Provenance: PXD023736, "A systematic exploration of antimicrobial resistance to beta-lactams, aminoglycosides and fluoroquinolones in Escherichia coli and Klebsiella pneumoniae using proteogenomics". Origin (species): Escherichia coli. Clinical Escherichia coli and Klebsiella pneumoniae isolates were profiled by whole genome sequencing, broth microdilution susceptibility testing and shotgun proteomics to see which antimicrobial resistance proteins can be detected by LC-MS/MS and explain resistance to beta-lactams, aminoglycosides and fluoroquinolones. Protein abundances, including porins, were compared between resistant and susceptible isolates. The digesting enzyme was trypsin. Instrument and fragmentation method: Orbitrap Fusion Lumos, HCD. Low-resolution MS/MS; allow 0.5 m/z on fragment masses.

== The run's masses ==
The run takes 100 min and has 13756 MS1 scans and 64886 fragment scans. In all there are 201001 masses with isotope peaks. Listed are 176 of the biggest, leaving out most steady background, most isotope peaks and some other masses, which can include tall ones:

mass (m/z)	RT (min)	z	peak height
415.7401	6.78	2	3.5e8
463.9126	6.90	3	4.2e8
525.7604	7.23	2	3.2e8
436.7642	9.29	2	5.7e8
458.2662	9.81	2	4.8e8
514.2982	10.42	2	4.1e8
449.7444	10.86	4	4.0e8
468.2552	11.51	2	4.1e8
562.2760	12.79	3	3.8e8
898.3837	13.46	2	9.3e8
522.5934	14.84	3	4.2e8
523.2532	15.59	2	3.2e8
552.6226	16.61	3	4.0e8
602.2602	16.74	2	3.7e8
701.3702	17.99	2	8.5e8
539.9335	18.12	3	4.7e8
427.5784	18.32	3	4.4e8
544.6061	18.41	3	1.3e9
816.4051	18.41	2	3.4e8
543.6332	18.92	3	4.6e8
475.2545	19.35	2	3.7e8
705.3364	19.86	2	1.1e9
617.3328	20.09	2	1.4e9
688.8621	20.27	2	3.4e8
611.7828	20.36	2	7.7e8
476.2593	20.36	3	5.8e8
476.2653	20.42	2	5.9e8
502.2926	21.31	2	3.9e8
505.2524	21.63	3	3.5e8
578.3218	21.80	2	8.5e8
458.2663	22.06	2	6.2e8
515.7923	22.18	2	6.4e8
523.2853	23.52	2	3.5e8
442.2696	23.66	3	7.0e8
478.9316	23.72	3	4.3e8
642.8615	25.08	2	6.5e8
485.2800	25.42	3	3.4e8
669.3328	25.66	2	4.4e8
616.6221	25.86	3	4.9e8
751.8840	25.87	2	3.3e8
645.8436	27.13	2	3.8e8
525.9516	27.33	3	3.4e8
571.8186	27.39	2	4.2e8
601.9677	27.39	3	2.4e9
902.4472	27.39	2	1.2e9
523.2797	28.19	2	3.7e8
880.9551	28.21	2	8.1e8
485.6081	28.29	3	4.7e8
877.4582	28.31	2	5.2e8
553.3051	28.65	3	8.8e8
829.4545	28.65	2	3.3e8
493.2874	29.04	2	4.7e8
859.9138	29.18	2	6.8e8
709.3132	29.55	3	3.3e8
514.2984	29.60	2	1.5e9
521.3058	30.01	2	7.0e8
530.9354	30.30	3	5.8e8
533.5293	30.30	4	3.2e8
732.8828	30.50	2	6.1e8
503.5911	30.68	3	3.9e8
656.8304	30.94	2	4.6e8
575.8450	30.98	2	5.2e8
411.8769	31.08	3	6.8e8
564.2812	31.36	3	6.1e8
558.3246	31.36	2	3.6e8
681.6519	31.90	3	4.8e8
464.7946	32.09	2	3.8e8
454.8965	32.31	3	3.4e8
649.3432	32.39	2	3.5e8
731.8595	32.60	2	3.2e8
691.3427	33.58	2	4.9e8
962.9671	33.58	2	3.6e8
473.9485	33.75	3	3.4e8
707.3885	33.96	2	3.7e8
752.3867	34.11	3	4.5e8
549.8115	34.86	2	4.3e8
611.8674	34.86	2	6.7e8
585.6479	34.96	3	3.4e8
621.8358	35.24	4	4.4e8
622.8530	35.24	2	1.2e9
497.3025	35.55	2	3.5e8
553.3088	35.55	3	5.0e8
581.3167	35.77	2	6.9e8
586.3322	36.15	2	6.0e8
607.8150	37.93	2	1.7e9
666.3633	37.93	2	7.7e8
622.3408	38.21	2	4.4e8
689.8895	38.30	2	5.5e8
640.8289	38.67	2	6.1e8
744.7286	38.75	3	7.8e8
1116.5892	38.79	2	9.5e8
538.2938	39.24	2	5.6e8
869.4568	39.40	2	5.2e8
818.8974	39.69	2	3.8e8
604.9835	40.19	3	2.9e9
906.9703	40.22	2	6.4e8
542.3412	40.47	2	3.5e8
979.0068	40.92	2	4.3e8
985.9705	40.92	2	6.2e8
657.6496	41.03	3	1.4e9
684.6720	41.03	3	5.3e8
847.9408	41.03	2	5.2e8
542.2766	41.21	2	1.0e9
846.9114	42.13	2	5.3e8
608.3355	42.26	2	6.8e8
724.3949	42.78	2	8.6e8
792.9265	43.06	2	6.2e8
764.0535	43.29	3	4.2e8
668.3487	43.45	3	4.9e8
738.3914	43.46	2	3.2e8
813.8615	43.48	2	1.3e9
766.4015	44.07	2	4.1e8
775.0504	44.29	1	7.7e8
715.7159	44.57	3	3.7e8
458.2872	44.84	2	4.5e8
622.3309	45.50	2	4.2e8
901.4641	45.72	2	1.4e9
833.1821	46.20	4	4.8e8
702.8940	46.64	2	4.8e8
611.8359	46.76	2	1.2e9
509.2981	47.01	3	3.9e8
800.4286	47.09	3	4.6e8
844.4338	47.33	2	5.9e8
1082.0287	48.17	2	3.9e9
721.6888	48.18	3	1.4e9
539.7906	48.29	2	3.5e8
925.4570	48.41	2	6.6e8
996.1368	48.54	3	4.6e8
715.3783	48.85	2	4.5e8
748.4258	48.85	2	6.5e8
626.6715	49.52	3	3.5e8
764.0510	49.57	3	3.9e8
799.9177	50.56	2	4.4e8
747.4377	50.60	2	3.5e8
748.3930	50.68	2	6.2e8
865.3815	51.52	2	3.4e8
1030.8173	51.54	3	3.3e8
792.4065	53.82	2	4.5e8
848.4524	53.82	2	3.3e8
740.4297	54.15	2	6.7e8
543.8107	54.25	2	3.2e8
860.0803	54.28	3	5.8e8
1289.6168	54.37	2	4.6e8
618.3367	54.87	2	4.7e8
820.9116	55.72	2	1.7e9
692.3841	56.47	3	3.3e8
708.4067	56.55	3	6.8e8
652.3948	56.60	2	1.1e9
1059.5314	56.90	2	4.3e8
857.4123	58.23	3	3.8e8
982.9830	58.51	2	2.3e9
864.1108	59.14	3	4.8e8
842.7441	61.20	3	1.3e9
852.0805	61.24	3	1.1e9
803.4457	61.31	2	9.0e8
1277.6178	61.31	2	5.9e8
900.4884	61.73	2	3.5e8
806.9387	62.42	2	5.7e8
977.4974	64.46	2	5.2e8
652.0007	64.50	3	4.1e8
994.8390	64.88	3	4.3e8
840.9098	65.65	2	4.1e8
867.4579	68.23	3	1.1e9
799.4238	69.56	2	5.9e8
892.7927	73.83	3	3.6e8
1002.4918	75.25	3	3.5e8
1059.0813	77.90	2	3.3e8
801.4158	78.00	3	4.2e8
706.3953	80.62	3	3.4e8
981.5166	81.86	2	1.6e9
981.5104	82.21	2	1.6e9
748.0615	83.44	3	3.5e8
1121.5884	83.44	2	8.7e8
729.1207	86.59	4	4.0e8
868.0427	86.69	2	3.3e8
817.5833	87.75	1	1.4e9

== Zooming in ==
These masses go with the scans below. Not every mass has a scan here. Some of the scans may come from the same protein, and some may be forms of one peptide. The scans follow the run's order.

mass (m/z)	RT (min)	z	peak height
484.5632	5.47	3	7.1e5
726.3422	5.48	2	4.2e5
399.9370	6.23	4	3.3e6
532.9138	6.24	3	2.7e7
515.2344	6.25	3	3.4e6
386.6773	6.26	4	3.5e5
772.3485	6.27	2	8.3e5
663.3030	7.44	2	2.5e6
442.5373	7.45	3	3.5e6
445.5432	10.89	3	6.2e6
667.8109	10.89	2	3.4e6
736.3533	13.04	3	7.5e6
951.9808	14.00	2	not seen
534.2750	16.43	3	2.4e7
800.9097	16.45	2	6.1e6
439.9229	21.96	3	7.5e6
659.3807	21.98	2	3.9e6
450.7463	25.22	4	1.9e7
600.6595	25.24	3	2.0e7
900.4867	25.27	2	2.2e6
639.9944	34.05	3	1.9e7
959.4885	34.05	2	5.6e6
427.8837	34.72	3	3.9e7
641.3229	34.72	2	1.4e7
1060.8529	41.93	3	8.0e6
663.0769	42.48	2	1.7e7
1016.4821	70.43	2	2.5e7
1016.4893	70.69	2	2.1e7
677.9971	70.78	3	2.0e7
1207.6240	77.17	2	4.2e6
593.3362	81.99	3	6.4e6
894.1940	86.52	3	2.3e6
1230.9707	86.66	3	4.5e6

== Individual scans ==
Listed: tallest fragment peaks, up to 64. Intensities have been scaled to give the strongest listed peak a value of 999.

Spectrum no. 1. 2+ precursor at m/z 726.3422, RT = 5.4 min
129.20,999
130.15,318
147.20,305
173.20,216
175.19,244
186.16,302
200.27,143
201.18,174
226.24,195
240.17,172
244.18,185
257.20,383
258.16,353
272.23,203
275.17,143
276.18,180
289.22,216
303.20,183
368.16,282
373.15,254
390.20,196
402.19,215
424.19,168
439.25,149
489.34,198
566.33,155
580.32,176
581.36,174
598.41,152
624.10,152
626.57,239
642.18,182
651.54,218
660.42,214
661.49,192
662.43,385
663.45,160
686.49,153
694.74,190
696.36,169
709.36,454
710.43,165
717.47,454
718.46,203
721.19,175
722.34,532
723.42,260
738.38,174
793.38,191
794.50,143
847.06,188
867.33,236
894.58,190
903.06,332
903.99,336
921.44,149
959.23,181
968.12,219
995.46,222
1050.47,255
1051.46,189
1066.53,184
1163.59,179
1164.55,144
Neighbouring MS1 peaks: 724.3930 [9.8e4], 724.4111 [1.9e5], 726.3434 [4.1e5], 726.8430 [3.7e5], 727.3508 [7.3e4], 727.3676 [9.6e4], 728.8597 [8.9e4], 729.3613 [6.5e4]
What each peak is: 147.20 -> y1 | 276.18 -> y2 | 390.20 -> y3 | 580.32 -> y4 | 651.54 -> y5 | 738.38 -> y6 | 867.33 -> y7 | 995.46 -> y8 | 1066.53 -> y9 | 626.57 -> y11²⁺ | 201.18 -> b2 | 129.20 -> y1-H2O | 373.15 -> y3-NH3 | 240.17 -> b3-H2O | 368.16 -> b4-H2O | 439.25 -> b5-H2O | 696.36 -> b7-H2O | 173.20 -> a2 | 717.47 -> p-H2O²⁺
Best match: EAGQAKESAW[Trp->Kynurenin]NEK, 90%

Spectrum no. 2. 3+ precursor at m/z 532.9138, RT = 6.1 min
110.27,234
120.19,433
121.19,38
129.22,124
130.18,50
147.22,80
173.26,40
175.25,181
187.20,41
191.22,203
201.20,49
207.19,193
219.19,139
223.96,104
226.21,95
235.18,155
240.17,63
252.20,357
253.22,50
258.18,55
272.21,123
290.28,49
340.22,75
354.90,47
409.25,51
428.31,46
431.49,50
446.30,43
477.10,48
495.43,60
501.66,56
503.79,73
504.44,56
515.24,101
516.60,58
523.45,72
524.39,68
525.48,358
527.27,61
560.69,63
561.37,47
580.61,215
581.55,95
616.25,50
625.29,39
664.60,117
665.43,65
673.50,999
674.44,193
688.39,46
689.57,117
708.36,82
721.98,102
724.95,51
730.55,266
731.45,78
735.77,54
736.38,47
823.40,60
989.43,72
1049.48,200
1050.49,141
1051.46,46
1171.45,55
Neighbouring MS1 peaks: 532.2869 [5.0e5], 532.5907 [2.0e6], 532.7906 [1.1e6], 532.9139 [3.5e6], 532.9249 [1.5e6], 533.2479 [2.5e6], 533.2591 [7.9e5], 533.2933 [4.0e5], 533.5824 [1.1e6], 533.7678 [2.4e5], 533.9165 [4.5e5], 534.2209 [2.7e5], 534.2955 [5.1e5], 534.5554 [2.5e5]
What each peak is: 290.28 -> y2 | 446.30 -> y3 | 561.37 -> y4 | 503.79 -> y8²⁺ | 560.69 -> y9²⁺ | 673.50 -> y11²⁺ | 730.55 -> y12²⁺ | 252.20 -> b2 | 477.10 -> b4 | 688.39 -> b6 | 272.21 -> y2-H2O | 428.31 -> y3-H2O | 664.60 -> y11-H2O²⁺ | 235.18 -> b2-NH3 | 175.25 -> y1 or b3²⁺ | 223.96 -> a2 or y3²⁺ | 110.27 -> imm. H
Best match: HNPQNPSW[Trp->Kynurenin]ADRDR, 85%

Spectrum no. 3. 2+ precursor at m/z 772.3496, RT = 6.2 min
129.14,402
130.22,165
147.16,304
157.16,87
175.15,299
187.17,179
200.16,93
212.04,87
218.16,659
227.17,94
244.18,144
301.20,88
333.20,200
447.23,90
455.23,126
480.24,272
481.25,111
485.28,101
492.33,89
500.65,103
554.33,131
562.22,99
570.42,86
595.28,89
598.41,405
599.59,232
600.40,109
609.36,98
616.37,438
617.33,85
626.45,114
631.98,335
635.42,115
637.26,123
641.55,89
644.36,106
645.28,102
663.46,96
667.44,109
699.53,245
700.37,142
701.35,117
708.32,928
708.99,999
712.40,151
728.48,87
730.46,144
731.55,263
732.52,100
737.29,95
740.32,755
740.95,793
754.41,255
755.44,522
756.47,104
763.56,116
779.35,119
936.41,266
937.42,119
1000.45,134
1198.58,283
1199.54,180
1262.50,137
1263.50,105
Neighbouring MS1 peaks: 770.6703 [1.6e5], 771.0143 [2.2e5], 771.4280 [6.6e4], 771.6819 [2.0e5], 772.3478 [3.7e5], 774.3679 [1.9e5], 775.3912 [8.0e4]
What each peak is: 147.16 -> y1 | 218.16 -> y2 | 333.20 -> y3 | 480.24 -> y4 | 595.28 -> y5 | 779.35 -> y7 | 200.16 -> y2-H2O | 129.14 -> a1 | 763.56 -> p-H2O²⁺ | 481.25 -> y4+i
Best match: RM[Oxidation]KGEM[Oxidation]PSDFDAK, 99%

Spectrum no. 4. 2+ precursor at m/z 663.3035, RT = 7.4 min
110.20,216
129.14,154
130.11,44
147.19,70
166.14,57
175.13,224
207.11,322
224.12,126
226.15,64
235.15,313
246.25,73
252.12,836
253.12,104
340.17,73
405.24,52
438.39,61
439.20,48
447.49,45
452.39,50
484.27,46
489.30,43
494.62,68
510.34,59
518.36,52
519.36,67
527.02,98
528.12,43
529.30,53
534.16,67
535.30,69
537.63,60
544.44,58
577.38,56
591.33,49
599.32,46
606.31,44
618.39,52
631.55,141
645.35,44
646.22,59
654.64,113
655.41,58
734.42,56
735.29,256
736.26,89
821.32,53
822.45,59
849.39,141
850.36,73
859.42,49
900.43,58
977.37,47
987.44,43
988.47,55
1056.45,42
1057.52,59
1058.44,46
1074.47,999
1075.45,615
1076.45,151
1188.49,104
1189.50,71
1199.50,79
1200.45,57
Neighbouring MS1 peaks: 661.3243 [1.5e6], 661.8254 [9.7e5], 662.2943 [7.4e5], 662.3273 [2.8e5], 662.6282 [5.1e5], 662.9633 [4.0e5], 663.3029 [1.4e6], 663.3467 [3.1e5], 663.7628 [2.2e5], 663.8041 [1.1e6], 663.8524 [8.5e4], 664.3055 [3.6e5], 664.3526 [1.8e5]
What each peak is: 175.13 -> y1 | 735.29 -> y6 | 849.39 -> y7 | 977.37 -> y8 | 489.30 -> y8²⁺ | 1074.47 -> y9 | 1188.49 -> y10 | 252.12 -> b2 | 591.33 -> b5 | 534.16 -> y4-NH3 | 1056.45 -> y9-H2O | 1057.52 -> y9-NH3 | 235.15 -> b2-NH3 | 224.12 -> a2 | 736.26 -> y6+i | 850.36 -> y7+i | 1058.44 -> y9-NH3+i | 1075.45 -> y9+i | 1189.50 -> y10+i
Best match: HNPQNPSW[Trp->Kynurenin]ADR, 85%

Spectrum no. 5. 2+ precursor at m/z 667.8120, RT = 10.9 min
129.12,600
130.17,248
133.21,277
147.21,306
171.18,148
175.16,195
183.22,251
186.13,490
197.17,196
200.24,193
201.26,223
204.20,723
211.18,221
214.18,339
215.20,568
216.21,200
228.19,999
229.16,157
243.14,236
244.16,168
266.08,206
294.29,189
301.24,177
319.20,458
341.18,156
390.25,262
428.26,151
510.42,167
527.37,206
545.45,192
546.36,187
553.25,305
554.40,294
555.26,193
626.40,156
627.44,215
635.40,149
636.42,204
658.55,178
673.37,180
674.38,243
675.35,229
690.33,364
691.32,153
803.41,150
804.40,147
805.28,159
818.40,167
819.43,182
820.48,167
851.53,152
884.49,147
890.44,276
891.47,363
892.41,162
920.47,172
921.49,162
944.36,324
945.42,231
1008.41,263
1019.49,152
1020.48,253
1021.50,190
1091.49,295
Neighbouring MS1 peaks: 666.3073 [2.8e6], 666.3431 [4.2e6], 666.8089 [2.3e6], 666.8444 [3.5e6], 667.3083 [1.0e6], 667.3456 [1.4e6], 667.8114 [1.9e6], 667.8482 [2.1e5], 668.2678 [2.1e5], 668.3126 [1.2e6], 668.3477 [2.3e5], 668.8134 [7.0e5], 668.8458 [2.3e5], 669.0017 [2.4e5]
What each peak is: 147.21 -> y1 | 204.20 -> y2 | 319.20 -> y3 | 390.25 -> y4 | 553.25 -> y5 | 690.33 -> y6 | 1008.41 -> y9 | 228.19 -> b2 | 129.12 -> y1-H2O | 186.13 -> y2-H2O | 301.24 -> y3-H2O | 673.37 -> y6-NH3 | 211.18 -> b2-NH3 | 200.24 -> a2 | 691.32 -> y6+i
Best match: INVGNM[Oxidation]HYAN[Deamidated]GK, 99%

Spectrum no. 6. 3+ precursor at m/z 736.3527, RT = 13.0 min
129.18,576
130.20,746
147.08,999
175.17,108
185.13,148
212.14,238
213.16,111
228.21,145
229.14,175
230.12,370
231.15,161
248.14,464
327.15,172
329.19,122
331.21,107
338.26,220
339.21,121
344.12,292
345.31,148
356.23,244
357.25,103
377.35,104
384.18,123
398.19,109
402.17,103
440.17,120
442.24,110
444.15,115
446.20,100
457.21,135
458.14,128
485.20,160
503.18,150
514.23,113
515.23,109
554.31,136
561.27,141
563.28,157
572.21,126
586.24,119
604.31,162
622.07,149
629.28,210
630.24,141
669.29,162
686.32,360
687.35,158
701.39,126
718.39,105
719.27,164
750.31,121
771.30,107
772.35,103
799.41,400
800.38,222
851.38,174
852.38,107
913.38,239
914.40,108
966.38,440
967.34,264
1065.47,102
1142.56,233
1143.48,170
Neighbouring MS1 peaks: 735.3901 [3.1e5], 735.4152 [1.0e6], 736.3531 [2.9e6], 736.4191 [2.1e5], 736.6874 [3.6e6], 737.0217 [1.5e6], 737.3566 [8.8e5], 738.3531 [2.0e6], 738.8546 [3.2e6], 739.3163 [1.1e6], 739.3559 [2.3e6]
What each peak is: 147.08 -> y1 | 248.14 -> y2 | 750.31 -> y7 | 851.38 -> y8 | 966.38 -> y9 | 1065.47 -> y10 | 228.21 -> b2 | 356.23 -> b3 | 457.21 -> b4 | 229.14 -> b4²⁺ | 629.28 -> b6 | 686.32 -> b7 | 799.41 -> b8 | 913.38 -> b9 | 1142.56 -> b11 | 572.21 -> b11²⁺ | 129.18 -> y1-H2O | 230.12 -> y2-H2O | 503.18 -> y5-H2O | 669.29 -> b7-NH3 | 514.23 -> b5 or b10²⁺ | 687.35 -> b7+i | 800.38 -> b8+i | 852.38 -> y8+i | 914.40 -> b9+i | 967.34 -> y9+i | 1143.48 -> b11+i
Best match: KVQTGDGINNDVDTKTDGTTQ, 99%

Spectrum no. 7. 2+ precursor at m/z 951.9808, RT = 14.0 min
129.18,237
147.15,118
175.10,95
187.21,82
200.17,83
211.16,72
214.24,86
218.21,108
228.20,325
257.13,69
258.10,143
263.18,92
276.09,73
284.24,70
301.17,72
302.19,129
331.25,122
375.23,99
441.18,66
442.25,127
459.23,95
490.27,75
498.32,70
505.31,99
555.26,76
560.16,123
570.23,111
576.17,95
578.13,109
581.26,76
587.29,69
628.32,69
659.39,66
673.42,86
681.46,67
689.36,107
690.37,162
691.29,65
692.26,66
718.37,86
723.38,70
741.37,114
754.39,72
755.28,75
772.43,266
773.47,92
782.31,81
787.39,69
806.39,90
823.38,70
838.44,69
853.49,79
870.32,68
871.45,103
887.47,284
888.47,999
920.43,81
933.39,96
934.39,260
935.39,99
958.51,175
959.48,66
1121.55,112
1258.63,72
Relative to scan 5, the neutral mass is about 568.34 Da heavier. Recurring here: scan 5's b2 and y1. Shifted by that mass: scan 5's y2 to 772.43 (y7 here), y3 to 887.47 (y8 here), y4 to 958.51 (y9 here), y5 to 1121.55 (y10 here), y6 to 1258.63 (y11 here).
What each peak is: 147.15 -> y1 | 218.21 -> y2 | 331.25 -> y3 | 459.23 -> y4 | 587.29 -> y5 | 772.43 -> y7 | 887.47 -> y8 | 958.51 -> y9 | 1121.55 -> y10 | 1258.63 -> y11 | 838.44 -> y15²⁺ | 228.20 -> b2 | 498.32 -> b5 | 782.31 -> b7 | 129.18 -> y1-H2O | 441.18 -> y4-H2O | 442.25 -> y4-NH3 | 570.23 -> y5-NH3 | 211.16 -> b2-NH3 | 628.32 -> b6-NH3 | 200.17 -> a2 or y2-H2O | 773.47 -> y7+i | 959.48 -> y9+i
Best match: INVGNM[Oxidation]HYAN[Deamidated]GKQQIAK, 98%

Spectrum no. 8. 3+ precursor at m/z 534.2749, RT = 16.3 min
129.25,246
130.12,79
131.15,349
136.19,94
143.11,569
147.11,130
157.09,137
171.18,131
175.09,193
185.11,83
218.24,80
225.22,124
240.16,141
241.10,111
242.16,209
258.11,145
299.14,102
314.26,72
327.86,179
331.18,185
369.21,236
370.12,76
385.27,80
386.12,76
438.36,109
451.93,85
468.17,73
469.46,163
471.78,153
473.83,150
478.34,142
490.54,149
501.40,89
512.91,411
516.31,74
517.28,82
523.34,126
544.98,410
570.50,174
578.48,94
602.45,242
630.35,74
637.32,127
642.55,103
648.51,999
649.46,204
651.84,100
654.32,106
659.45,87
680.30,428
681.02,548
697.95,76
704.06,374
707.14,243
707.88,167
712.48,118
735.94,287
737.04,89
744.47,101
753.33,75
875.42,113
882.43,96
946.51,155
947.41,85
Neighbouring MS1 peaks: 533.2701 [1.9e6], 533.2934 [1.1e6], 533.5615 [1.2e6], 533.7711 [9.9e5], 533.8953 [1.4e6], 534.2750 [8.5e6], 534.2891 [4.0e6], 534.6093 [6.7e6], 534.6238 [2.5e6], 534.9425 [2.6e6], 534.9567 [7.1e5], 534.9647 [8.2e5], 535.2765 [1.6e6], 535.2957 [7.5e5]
What each peak is: 175.09 -> y1 | 331.18 -> y2 | 654.32 -> y5 | 327.86 -> y5²⁺ | 451.93 -> y7²⁺ | 501.40 -> y8²⁺ | 544.98 -> y9²⁺ | 602.45 -> y10²⁺ | 651.84 -> y11²⁺ | 680.30 -> y12²⁺ | 744.47 -> y13²⁺ | 242.16 -> b2 | 299.14 -> b3 | 157.09 -> y1-H2O | 314.26 -> y2-NH3 | 637.32 -> y5-NH3
Best match: LQGVDSVM[Oxidation]TPPERR, 99%

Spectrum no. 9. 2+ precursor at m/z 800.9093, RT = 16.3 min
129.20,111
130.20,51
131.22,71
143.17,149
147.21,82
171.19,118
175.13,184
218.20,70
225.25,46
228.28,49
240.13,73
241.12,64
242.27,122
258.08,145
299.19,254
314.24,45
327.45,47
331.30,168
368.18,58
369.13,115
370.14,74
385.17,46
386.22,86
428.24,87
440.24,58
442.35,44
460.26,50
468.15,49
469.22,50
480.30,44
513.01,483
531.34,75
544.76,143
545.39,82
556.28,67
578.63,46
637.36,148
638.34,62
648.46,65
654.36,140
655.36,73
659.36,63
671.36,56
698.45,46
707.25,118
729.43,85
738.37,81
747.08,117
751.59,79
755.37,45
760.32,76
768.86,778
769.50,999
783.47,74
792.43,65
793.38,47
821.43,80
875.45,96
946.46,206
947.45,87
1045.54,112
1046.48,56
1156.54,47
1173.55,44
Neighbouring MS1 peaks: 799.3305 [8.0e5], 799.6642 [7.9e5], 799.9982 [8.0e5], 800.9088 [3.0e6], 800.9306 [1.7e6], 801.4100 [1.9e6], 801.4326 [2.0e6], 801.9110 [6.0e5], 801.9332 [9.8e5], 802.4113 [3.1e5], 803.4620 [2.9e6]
Same neutral mass as scan 8, at another charge and at about the same time. The peaks in common include scan 8's b2, b3, y1, y2, y5 and y9²⁺.
What each peak is: 175.13 -> y1 | 331.30 -> y2 | 460.26 -> y3 | 654.36 -> y5 | 755.37 -> y6 | 544.76 -> y9²⁺ | 242.27 -> b2 | 299.19 -> b3 | 314.24 -> y2-NH3 | 442.35 -> y3-H2O | 637.36 -> y5-NH3 | 738.37 -> y6-NH3 | 225.25 -> b2-NH3 | 638.34 -> y5-NH3+i | 655.36 -> y5+i
Best match: LQGVDSVM[Oxidation]TPPERR, 99%

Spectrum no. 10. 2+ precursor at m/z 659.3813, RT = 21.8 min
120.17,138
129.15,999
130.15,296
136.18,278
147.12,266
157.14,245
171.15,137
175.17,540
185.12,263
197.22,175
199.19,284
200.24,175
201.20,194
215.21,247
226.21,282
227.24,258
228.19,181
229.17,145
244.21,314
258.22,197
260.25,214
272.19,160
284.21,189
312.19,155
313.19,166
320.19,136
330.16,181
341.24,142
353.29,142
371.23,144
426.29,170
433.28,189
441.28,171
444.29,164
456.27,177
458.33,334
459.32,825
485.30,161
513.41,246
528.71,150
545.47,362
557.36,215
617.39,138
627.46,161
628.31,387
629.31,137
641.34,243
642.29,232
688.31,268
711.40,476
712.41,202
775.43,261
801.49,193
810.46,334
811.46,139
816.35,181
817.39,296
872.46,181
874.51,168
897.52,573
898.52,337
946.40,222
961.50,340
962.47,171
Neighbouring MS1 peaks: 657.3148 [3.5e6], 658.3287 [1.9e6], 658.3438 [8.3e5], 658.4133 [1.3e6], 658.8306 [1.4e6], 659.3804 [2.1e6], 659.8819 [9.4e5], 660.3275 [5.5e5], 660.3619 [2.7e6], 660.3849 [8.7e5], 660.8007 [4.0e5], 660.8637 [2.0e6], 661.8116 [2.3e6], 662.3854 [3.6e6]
What each peak is: 175.17 -> y1 | 557.36 -> y5 | 628.31 -> y6 | 775.43 -> y7 | 874.51 -> y8 | 961.50 -> y9 | 545.47 -> y10²⁺ | 444.29 -> b4 | 459.32 -> b9²⁺ | 157.14 -> y1-H2O | 426.29 -> b4-H2O | 201.20 -> a2 | 629.31 -> y6+i | 962.47 -> y9+i
Best match: IDKSVM[Oxidation]AGVIIR, 99%

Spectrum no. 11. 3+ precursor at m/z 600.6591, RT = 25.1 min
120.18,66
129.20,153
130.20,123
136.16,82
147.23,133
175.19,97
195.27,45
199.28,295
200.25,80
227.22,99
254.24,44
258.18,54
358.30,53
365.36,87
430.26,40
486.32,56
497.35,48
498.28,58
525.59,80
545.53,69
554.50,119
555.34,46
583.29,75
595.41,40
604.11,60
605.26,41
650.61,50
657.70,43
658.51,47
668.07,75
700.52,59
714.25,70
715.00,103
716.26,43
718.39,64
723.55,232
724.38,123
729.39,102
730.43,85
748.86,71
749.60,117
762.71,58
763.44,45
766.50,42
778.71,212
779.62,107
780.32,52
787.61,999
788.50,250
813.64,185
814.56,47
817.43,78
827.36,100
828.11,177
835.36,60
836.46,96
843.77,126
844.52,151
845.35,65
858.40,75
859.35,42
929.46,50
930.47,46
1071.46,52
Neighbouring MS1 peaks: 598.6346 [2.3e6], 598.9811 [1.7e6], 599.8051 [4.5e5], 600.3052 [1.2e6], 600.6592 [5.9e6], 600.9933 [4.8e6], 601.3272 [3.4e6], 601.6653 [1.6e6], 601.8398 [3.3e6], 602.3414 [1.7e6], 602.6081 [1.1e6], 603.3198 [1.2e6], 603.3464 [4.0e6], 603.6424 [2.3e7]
What each peak is: 147.23 -> y1 | 195.27 -> y3²⁺ | 486.32 -> y4 | 729.39 -> y6 | 365.36 -> y6²⁺ | 858.40 -> y7 | 929.46 -> y8 | 787.61 -> y13²⁺ | 843.77 -> y14²⁺ | 227.22 -> b2 | 595.41 -> b5 | 1071.46 -> b9 | 827.36 -> b14²⁺ | 129.20 -> y1-H2O | 258.18 -> y2-H2O | 199.28 -> a2 | 120.18 -> imm. F | 859.35 -> y7+i
Best match: ILPRDEFAESRPLEK, 99%

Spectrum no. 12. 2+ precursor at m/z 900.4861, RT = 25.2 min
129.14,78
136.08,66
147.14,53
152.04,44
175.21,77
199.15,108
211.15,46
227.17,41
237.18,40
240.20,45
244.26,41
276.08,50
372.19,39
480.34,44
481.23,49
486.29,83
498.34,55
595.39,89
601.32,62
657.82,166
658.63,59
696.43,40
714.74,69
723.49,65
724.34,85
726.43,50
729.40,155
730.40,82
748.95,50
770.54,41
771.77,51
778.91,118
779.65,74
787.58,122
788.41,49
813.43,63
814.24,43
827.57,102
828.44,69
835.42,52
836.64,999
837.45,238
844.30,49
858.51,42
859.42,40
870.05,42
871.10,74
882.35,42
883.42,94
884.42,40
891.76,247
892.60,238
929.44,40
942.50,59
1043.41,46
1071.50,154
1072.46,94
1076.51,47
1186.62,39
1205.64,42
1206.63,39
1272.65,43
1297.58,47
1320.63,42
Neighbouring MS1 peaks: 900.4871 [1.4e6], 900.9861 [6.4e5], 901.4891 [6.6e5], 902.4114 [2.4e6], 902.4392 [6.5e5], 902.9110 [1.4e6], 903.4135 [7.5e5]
The same neutral mass as scan 11, in a different charge state and at about the same time. The peaks in common include scan 11's b9, b14²⁺, y1, y4, y6, y7, y8 and y13²⁺.
What each peak is: 147.14 -> y1 | 276.08 -> y2 | 486.29 -> y4 | 729.40 -> y6 | 858.51 -> y7 | 929.44 -> y8 | 1076.51 -> y9 | 1205.64 -> y10 | 1320.63 -> y11 | 787.58 -> y13²⁺ | 227.17 -> b2 | 480.34 -> b4 | 595.39 -> b5 | 724.34 -> b6 | 942.50 -> b8 | 1071.50 -> b9 | 657.82 -> b11²⁺ | 827.57 -> b14²⁺ | 129.14 -> y1-H2O | 372.19 -> y3-NH3 | 1297.58 -> b11-NH3 | 199.15 -> a2 | 696.43 -> a6 | 891.76 -> p-H2O²⁺ | 730.40 -> y6+i | 1072.46 -> b9+i | 1206.63 -> y10+i
Best match: ILPRDEFAESRPLEK, 99%

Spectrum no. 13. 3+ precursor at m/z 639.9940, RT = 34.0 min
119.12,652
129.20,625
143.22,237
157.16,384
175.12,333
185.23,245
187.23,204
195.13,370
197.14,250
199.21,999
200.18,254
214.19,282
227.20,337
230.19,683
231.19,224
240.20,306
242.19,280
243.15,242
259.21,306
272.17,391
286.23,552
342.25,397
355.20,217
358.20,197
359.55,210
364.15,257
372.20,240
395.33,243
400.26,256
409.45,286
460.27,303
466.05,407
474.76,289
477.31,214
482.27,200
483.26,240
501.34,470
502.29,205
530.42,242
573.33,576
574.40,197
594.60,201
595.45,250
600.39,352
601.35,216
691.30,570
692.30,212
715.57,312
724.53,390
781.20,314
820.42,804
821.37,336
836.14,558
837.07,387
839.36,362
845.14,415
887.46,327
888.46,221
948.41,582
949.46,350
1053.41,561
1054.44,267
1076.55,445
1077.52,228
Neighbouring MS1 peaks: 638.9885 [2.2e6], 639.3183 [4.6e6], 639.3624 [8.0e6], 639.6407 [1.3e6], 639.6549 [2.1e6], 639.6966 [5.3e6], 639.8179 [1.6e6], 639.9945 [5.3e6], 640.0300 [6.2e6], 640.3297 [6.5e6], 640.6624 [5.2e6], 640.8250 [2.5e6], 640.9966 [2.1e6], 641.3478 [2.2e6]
What each peak is: 175.12 -> y1 | 594.60 -> y10²⁺ | 724.53 -> y12²⁺ | 845.14 -> y15²⁺ | 230.19 -> b2 | 400.26 -> b4 | 157.16 -> y1-H2O | 600.39 -> y5 or b6
Best match: KTVAAEMPAMQC[Carbamidomethyl]LQLAR, 99%

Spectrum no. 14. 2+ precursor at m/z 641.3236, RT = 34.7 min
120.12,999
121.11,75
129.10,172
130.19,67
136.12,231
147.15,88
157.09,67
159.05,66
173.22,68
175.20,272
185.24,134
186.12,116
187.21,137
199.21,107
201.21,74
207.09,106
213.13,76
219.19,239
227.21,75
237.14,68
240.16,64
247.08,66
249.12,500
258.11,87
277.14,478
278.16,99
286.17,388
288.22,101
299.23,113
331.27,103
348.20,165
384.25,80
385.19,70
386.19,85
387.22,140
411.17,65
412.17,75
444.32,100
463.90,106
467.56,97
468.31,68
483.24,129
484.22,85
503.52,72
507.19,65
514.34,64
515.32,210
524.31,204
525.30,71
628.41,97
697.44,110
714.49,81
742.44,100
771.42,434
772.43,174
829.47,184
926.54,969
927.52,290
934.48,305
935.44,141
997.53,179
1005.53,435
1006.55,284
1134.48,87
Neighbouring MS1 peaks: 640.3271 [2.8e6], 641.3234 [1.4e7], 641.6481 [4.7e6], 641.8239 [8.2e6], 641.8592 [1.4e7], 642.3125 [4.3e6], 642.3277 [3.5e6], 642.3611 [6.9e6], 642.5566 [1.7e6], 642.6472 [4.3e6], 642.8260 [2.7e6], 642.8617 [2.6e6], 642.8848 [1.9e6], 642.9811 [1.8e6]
What each peak is: 175.20 -> y1 | 288.22 -> y2 | 387.22 -> y3 | 524.31 -> y4 | 714.49 -> y5 | 771.42 -> y6 | 386.19 -> y6²⁺ | 934.48 -> y7 | 1005.53 -> y8 | 503.52 -> y8²⁺ | 1134.48 -> y9 | 277.14 -> b2 | 348.20 -> b3 | 157.09 -> y1-H2O | 249.12 -> a2 | 483.24 -> a4 | 136.12 -> imm. Y | 525.30 -> y4+i | 772.43 -> y6+i | 935.44 -> y7+i | 1006.55 -> y8+i
Best match: FEAYGW[Trp->Kynurenin]HVIR, 90%

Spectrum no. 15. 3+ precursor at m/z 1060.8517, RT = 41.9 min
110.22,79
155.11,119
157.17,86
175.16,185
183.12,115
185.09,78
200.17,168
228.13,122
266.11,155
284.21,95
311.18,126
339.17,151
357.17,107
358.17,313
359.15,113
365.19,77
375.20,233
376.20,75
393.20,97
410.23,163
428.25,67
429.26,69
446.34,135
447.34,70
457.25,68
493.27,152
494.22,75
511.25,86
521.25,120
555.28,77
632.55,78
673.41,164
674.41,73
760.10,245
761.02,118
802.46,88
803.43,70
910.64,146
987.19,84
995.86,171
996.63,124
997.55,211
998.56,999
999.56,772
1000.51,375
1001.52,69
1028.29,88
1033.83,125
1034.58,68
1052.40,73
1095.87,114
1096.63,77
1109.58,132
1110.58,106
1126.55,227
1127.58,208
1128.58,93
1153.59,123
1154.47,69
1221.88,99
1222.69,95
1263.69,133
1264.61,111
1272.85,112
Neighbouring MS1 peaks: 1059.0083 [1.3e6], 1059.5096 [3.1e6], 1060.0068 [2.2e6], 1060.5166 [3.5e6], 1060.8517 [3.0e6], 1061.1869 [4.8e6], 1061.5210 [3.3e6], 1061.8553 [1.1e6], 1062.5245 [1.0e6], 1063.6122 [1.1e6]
What each peak is: 175.16 -> y1 | 446.34 -> y4 | 673.41 -> y6 | 802.46 -> y7 | 998.56 -> y9 | 1127.58 -> y10 | 995.86 -> y19²⁺ | 1052.40 -> y20²⁺ | 1153.59 -> y22²⁺ | 1272.85 -> y24²⁺ | 228.13 -> b2 | 157.17 -> y1-H2O | 428.25 -> y4-H2O | 429.26 -> y4-NH3 | 1109.58 -> y10-H2O | 987.19 -> y19-H2O²⁺ | 1263.69 -> y24-H2O²⁺ | 457.25 -> b4-NH3 | 200.17 -> a2 | 357.17 -> b3-H2O or y3-H2O | 358.17 -> b3-NH3 or y3-NH3 | 375.20 -> y3 or b3 | 110.22 -> imm. H | 674.41 -> y6+i | 999.56 -> y9+i | 1128.58 -> y10+i
Best match: QVM[Oxidation]VYTHDSIGLGEDGPTHQ[Deamidated]PVEQVASLR, 35% / QVM[Oxidation]VYTHDSIGLGEDGPTHQPVEQVASLR at M+1, 20% / QVM[Oxidation]VYTHDSIGLGEDGPTHQPVEQ[Deamidated]VASLR, 15% / Q[Deamidated]VM[Oxidation]VYTHDSIGLGEDGPTHQPVEQVASLR, 5%

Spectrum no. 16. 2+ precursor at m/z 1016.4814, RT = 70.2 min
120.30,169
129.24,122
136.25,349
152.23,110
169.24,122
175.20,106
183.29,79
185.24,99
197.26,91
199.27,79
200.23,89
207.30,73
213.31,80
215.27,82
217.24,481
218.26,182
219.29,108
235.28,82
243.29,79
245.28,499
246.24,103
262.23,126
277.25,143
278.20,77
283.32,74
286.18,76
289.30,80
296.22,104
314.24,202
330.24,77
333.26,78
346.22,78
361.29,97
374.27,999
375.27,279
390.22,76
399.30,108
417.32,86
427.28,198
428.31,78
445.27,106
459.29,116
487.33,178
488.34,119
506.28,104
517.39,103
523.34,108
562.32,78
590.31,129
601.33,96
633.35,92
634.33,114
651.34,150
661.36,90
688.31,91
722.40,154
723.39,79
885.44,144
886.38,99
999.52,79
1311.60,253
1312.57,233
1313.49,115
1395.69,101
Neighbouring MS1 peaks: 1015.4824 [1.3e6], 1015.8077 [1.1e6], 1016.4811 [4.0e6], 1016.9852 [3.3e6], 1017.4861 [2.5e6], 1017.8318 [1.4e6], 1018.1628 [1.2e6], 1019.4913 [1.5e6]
What each peak is: 333.26 -> y3 | 523.34 -> y4 | 651.34 -> y5 | 722.40 -> y6 | 885.44 -> y7 | 1311.60 -> y11 | 235.28 -> b2 | 200.23 -> y2-H2O | 506.28 -> y4-NH3 | 633.35 -> y5-H2O | 634.33 -> y5-NH3 | 217.24 -> b2-H2O | 314.24 -> b3-H2O | 590.31 -> b5-H2O | 207.30 -> a2 | 723.39 -> y6+i | 886.38 -> y7+i | 1312.57 -> y11+i
Best match: YAPFEIPSEIYAQW[Trp->Kynurenin]DAK, 90%

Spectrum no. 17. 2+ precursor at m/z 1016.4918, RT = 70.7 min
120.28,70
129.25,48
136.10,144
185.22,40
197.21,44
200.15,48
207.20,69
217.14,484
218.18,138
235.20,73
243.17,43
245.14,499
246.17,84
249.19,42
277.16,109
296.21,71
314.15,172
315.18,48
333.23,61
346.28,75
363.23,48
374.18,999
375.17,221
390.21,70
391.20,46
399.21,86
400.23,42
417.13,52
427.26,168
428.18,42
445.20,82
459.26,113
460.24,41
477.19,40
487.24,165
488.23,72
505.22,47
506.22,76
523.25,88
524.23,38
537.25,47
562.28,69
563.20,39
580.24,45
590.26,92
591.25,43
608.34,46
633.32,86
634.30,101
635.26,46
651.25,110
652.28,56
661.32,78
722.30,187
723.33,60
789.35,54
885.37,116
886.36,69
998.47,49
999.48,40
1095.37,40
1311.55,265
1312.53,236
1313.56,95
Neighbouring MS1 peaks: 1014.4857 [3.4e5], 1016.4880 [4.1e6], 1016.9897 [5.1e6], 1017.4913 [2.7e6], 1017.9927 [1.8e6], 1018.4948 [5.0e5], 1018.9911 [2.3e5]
Same precursor as scan 16 and at about the same time. Recurring here: that scan's b2, y3, y4, y5, y6, y7 and y11.
What each peak is: 333.23 -> y3 | 523.25 -> y4 | 651.25 -> y5 | 722.30 -> y6 | 885.37 -> y7 | 998.47 -> y8 | 1311.55 -> y11 | 235.20 -> b2 | 200.15 -> y2-H2O | 505.22 -> y4-H2O | 506.22 -> y4-NH3 | 633.32 -> y5-H2O | 634.30 -> y5-NH3 | 217.14 -> b2-H2O | 314.15 -> b3-H2O | 590.26 -> b5-H2O | 207.20 -> a2 | 580.24 -> a5 | 524.23 -> y4+i | 635.26 -> y5-NH3+i | 652.28 -> y5+i | 723.33 -> y6+i | 886.36 -> y7+i | 999.48 -> y8+i | 1312.53 -> y11+i
Best match: YAPFEIPSEIYAQW[Trp->Kynurenin]DAK, 90%

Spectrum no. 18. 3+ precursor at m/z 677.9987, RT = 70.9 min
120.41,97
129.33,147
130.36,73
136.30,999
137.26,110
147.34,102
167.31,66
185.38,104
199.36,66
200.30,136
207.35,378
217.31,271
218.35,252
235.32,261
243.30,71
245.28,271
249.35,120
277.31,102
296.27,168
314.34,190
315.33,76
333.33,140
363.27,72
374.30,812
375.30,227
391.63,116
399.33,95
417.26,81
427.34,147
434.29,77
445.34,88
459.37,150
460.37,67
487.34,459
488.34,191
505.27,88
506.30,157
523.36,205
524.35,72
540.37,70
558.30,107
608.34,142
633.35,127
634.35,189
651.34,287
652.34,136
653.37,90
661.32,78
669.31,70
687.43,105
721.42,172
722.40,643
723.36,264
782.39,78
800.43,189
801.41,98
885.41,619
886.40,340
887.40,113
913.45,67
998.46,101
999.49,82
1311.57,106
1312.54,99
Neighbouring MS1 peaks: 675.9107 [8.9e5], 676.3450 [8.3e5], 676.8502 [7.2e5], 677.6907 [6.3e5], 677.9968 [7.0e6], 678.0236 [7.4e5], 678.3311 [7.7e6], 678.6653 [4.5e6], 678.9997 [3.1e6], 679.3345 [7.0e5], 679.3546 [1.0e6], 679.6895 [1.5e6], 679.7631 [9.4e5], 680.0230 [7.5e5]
The same neutral mass as scan 17, at another charge and at about the same time. Recurring here: scan 17's b2, y3, y4, y5, y6, y7, y8 and y11.
What each peak is: 147.34 -> y1 | 333.33 -> y3 | 167.31 -> y3²⁺ | 523.36 -> y4 | 651.34 -> y5 | 722.40 -> y6 | 885.41 -> y7 | 998.46 -> y8 | 1311.57 -> y11 | 235.32 -> b2 | 608.34 -> b5 | 721.42 -> b6 | 505.27 -> y4-H2O | 506.30 -> y4-NH3 | 633.35 -> y5-H2O | 634.35 -> y5-NH3 | 314.34 -> b3-H2O | 800.43 -> b7-H2O | 207.35 -> a2 | 136.30 -> imm. Y | 524.35 -> y4+i | 652.34 -> y5+i | 723.36 -> y6+i | 801.41 -> b7-H2O+i | 886.40 -> y7+i | 1312.54 -> y11+i
Best match: YAPFEIPSEIYAQW[Trp->Kynurenin]DAK, 90%

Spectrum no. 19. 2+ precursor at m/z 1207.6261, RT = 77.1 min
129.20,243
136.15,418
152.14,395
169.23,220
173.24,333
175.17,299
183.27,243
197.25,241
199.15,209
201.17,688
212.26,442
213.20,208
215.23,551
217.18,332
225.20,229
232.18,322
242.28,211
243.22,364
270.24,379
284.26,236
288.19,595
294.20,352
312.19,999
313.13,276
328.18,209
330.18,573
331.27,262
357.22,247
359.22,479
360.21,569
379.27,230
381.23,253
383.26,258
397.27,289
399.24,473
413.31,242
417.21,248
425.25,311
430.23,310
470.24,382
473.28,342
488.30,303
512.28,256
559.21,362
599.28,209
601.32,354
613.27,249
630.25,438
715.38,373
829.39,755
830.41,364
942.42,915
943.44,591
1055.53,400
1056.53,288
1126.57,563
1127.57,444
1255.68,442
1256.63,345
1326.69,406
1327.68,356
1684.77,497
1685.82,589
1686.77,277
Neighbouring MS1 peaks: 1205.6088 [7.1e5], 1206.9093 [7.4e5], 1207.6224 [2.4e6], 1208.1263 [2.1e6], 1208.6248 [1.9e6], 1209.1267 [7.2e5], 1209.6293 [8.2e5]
What each peak is: 175.17 -> y1 | 232.18 -> y2 | 360.21 -> y3 | 473.28 -> y4 | 601.32 -> y5 | 715.38 -> y6 | 829.39 -> y7 | 942.42 -> y8 | 1055.53 -> y9 | 1126.57 -> y10 | 1255.68 -> y11 | 1326.69 -> y12 | 1684.77 -> y15 | 243.22 -> b2 | 330.18 -> b3 | 225.20 -> b2-H2O | 312.19 -> b3-H2O | 425.25 -> b4-H2O | 512.28 -> b5-H2O | 215.23 -> a2 | 830.41 -> y7+i | 943.44 -> y8+i | 1056.53 -> y9+i | 1127.57 -> y10+i | 1256.63 -> y11+i | 1327.68 -> y12+i | 1685.82 -> y15+i
Best match: EISLSEAPNFAEAIINNQIQGR, 90%

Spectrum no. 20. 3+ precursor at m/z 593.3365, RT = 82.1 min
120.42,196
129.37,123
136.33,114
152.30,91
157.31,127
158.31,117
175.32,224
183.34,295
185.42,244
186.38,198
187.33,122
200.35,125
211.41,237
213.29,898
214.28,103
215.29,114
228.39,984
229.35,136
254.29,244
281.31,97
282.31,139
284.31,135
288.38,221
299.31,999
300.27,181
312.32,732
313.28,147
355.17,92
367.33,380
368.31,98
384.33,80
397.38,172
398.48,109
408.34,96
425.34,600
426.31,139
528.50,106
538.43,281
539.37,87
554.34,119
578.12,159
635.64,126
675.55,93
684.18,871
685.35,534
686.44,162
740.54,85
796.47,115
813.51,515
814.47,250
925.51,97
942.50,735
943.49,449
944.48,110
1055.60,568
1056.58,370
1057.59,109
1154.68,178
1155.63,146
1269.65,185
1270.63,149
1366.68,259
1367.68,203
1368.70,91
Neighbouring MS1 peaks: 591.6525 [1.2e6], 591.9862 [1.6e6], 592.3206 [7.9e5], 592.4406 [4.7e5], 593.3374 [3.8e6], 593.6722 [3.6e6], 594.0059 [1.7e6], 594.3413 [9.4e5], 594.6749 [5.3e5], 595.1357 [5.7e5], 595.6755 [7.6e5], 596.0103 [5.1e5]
What each peak is: 175.32 -> y1 | 288.38 -> y2 | 425.34 -> y3 | 213.29 -> y3²⁺ | 538.43 -> y4 | 813.51 -> y6 | 942.50 -> y7 | 1055.60 -> y8 | 528.50 -> y8²⁺ | 1154.68 -> y9 | 578.12 -> y9²⁺ | 1269.65 -> y10 | 635.64 -> y10²⁺ | 1366.68 -> y11 | 684.18 -> y11²⁺ | 740.54 -> y12²⁺ | 228.39 -> b2 | 299.31 -> b3 | 408.34 -> y3-NH3 | 796.47 -> y6-NH3 | 281.31 -> b3-H2O | 282.31 -> b3-NH3 | 200.35 -> a2 | 384.33 -> a4 | 426.31 -> y3+i | 539.37 -> y4+i | 814.47 -> y6+i | 943.49 -> y7+i | 1056.58 -> y8+i | 1155.63 -> y9+i | 1270.63 -> y10+i | 1367.68 -> y11+i
Best match: LNALPDVLEQFIHLR, 99%

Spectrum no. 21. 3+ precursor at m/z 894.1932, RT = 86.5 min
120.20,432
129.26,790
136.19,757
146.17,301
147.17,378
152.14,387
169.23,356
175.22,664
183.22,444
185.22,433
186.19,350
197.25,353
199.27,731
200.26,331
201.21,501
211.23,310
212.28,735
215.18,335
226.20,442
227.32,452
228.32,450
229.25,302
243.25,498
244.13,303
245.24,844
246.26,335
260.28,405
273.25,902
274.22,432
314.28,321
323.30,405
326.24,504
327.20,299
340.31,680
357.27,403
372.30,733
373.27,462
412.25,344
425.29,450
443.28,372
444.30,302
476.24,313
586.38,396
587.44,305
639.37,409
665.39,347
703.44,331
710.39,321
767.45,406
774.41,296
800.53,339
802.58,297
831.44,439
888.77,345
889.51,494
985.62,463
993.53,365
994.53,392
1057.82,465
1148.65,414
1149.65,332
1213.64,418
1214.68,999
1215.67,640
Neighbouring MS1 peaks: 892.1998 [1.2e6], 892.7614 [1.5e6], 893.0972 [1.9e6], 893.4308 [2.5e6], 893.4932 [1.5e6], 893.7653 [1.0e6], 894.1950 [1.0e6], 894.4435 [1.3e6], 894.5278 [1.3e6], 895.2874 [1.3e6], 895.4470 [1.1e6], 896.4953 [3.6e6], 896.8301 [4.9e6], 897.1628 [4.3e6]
What each peak is: 147.17 -> y1 | 260.28 -> y2 | 586.38 -> y6 | 800.53 -> y8 | 985.62 -> y10 | 1148.65 -> y11 | 1057.82 -> y20²⁺ | 227.32 -> b2 | 710.39 -> b13²⁺ | 774.41 -> b22³⁺ | 199.27 -> a2 | 136.19 -> imm. Y | 1149.65 -> y11+i
Best match: LLPNKPVEVIDSLLYGKVDGLGVLK at M+1, 45% / LLPN[Deamidated]KPVEVIDSLLYGKVDGLGVLK, 35%
The 1 Da shift has two readings: isotope or deamidation.

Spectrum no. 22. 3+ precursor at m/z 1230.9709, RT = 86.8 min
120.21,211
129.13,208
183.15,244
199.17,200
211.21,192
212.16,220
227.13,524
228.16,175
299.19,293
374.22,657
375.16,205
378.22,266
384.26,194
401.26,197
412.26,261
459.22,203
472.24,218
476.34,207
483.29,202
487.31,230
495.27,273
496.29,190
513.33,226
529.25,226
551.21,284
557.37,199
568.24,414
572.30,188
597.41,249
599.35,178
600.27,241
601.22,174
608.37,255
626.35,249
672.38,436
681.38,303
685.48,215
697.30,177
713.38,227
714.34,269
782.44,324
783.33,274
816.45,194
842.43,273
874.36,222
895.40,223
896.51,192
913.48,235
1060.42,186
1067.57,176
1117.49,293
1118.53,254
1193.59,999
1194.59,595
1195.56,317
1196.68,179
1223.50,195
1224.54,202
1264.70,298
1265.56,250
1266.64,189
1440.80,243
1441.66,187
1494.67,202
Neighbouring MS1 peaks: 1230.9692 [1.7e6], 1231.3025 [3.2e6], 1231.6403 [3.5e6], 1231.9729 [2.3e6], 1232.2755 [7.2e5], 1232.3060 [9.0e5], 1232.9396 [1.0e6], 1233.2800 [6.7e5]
What each peak is: 378.22 -> y4 | 568.24 -> y5 | 681.38 -> y6 | 782.44 -> y7 | 895.40 -> y8 | 1193.59 -> y11 | 597.41 -> y11²⁺ | 1264.70 -> y12 | 529.25 -> b5 | 600.27 -> b6 | 713.38 -> b7 | 842.43 -> b8 | 913.48 -> b9 | 1060.42 -> b10 | 1117.49 -> b11 | 1440.80 -> b14 | 129.13 -> y1-H2O | 551.21 -> y5-NH3 | 183.15 -> b2-NH3 | 572.30 -> a6 | 120.21 -> imm. F | 1118.53 -> b11+i | 1194.59 -> y11+i | 1265.56 -> y12+i | 1441.66 -> b14+i
Best match: KASQNAIEAFGPLLPEFLGGSADLAPSNLTLW[Trp->Kynurenin]SGSK, 40%

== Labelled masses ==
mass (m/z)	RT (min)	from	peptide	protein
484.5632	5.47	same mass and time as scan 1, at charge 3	EAGQAKESAW[Trp->Kynurenin]NEK	tktA
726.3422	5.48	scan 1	EAGQAKESAW[Trp->Kynurenin]NEK	tktA
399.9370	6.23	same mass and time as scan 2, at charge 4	HNPQNPSW[Trp->Kynurenin]ADRDR	tktA
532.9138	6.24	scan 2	HNPQNPSW[Trp->Kynurenin]ADRDR	tktA
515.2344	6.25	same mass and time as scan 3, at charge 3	RM[Oxidation]KGEM[Oxidation]PSDFDAK	tktA
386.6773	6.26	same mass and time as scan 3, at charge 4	RM[Oxidation]KGEM[Oxidation]PSDFDAK	tktA
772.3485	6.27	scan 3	RM[Oxidation]KGEM[Oxidation]PSDFDAK	tktA
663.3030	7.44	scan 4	HNPQNPSW[Trp->Kynurenin]ADR	tktA
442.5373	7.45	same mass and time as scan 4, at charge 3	HNPQNPSW[Trp->Kynurenin]ADR	tktA
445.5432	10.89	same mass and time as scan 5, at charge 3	INVGNM[Oxidation]HYAN[Deamidated]GK	agaV
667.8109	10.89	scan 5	INVGNM[Oxidation]HYAN[Deamidated]GK	agaV
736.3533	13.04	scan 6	KVQTGDGINNDVDTKTDGTTQ	ybgS
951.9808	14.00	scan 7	INVGNM[Oxidation]HYAN[Deamidated]GKQQIAK	agaV
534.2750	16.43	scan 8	LQGVDSVM[Oxidation]TPPERR	acuI
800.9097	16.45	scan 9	LQGVDSVM[Oxidation]TPPERR	acuI
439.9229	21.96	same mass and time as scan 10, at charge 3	IDKSVM[Oxidation]AGVIIR	atpH
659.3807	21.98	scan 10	IDKSVM[Oxidation]AGVIIR	atpH
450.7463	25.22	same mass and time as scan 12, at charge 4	ILPRDEFAESRPLEK	a variant or close relative of acuI
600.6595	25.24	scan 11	ILPRDEFAESRPLEK	a variant or close relative of acuI
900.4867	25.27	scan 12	ILPRDEFAESRPLEK	a variant or close relative of acuI
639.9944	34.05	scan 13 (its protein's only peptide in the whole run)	KTVAAEMPAMQC[Carbamidomethyl]LQLAR	ygcR (rests on one peptide)
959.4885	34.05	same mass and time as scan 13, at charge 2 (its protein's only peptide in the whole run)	KTVAAEMPAMQC[Carbamidomethyl]LQLAR	ygcR (rests on one peptide)
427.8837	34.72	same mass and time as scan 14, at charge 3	FEAYGW[Trp->Kynurenin]HVIR	tktA
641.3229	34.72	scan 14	FEAYGW[Trp->Kynurenin]HVIR	tktA
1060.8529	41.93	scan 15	QVM[Oxidation]VYTHDSIGLGEDGPTHQ[Deamidated]PVEQVASLR (only a guess)	tktA, if the peptide is right
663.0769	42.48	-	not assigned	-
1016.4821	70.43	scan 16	YAPFEIPSEIYAQW[Trp->Kynurenin]DAK	tktA
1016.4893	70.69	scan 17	YAPFEIPSEIYAQW[Trp->Kynurenin]DAK	tktA
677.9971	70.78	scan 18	YAPFEIPSEIYAQW[Trp->Kynurenin]DAK	tktA
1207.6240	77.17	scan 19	EISLSEAPNFAEAIINNQIQGR	acuI
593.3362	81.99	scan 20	LNALPDVLEQFIHLR	atpH
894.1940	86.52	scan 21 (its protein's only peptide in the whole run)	LLPNKPVEVIDSLLYGKVDGLGVLK at M+1 (only a guess)	chbB, if the peptide is right (rests on one peptide)
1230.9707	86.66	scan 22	KASQNAIEAFGPLLPEFLGGSADLAPSNLTLW[Trp->Kynurenin]SGSK (only a guess)	tktA, if the peptide is right

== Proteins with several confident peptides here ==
- Scans 1, 2, 3, 4, 14, 16, 17 and 18: 6 peptides of Transketolase 1 (tktA, P27302). These scans cover residues 47-59, 205-214, 281-310 and 328-340 of its 663 residues. Scans 15 and 22 may belong here too.
- Scans 5 and 7: 2 peptides of N-acetylgalactosamine-specific phosphotransferase enzyme IIB component 2 (agaV, P42904). These scans cover residues 102-118 of its 157 residues.
- Scans 8, 9, 11, 12 and 19: 3 peptides of Probable acrylyl-CoA reductase AcuI (acuI, P26646) or of its close relatives.
- Scans 10 and 20: 2 peptides of ATP synthase subunit delta (atpH, P0ABA5). These scans cover residues 86-100 and 143-154 of its 177 residues.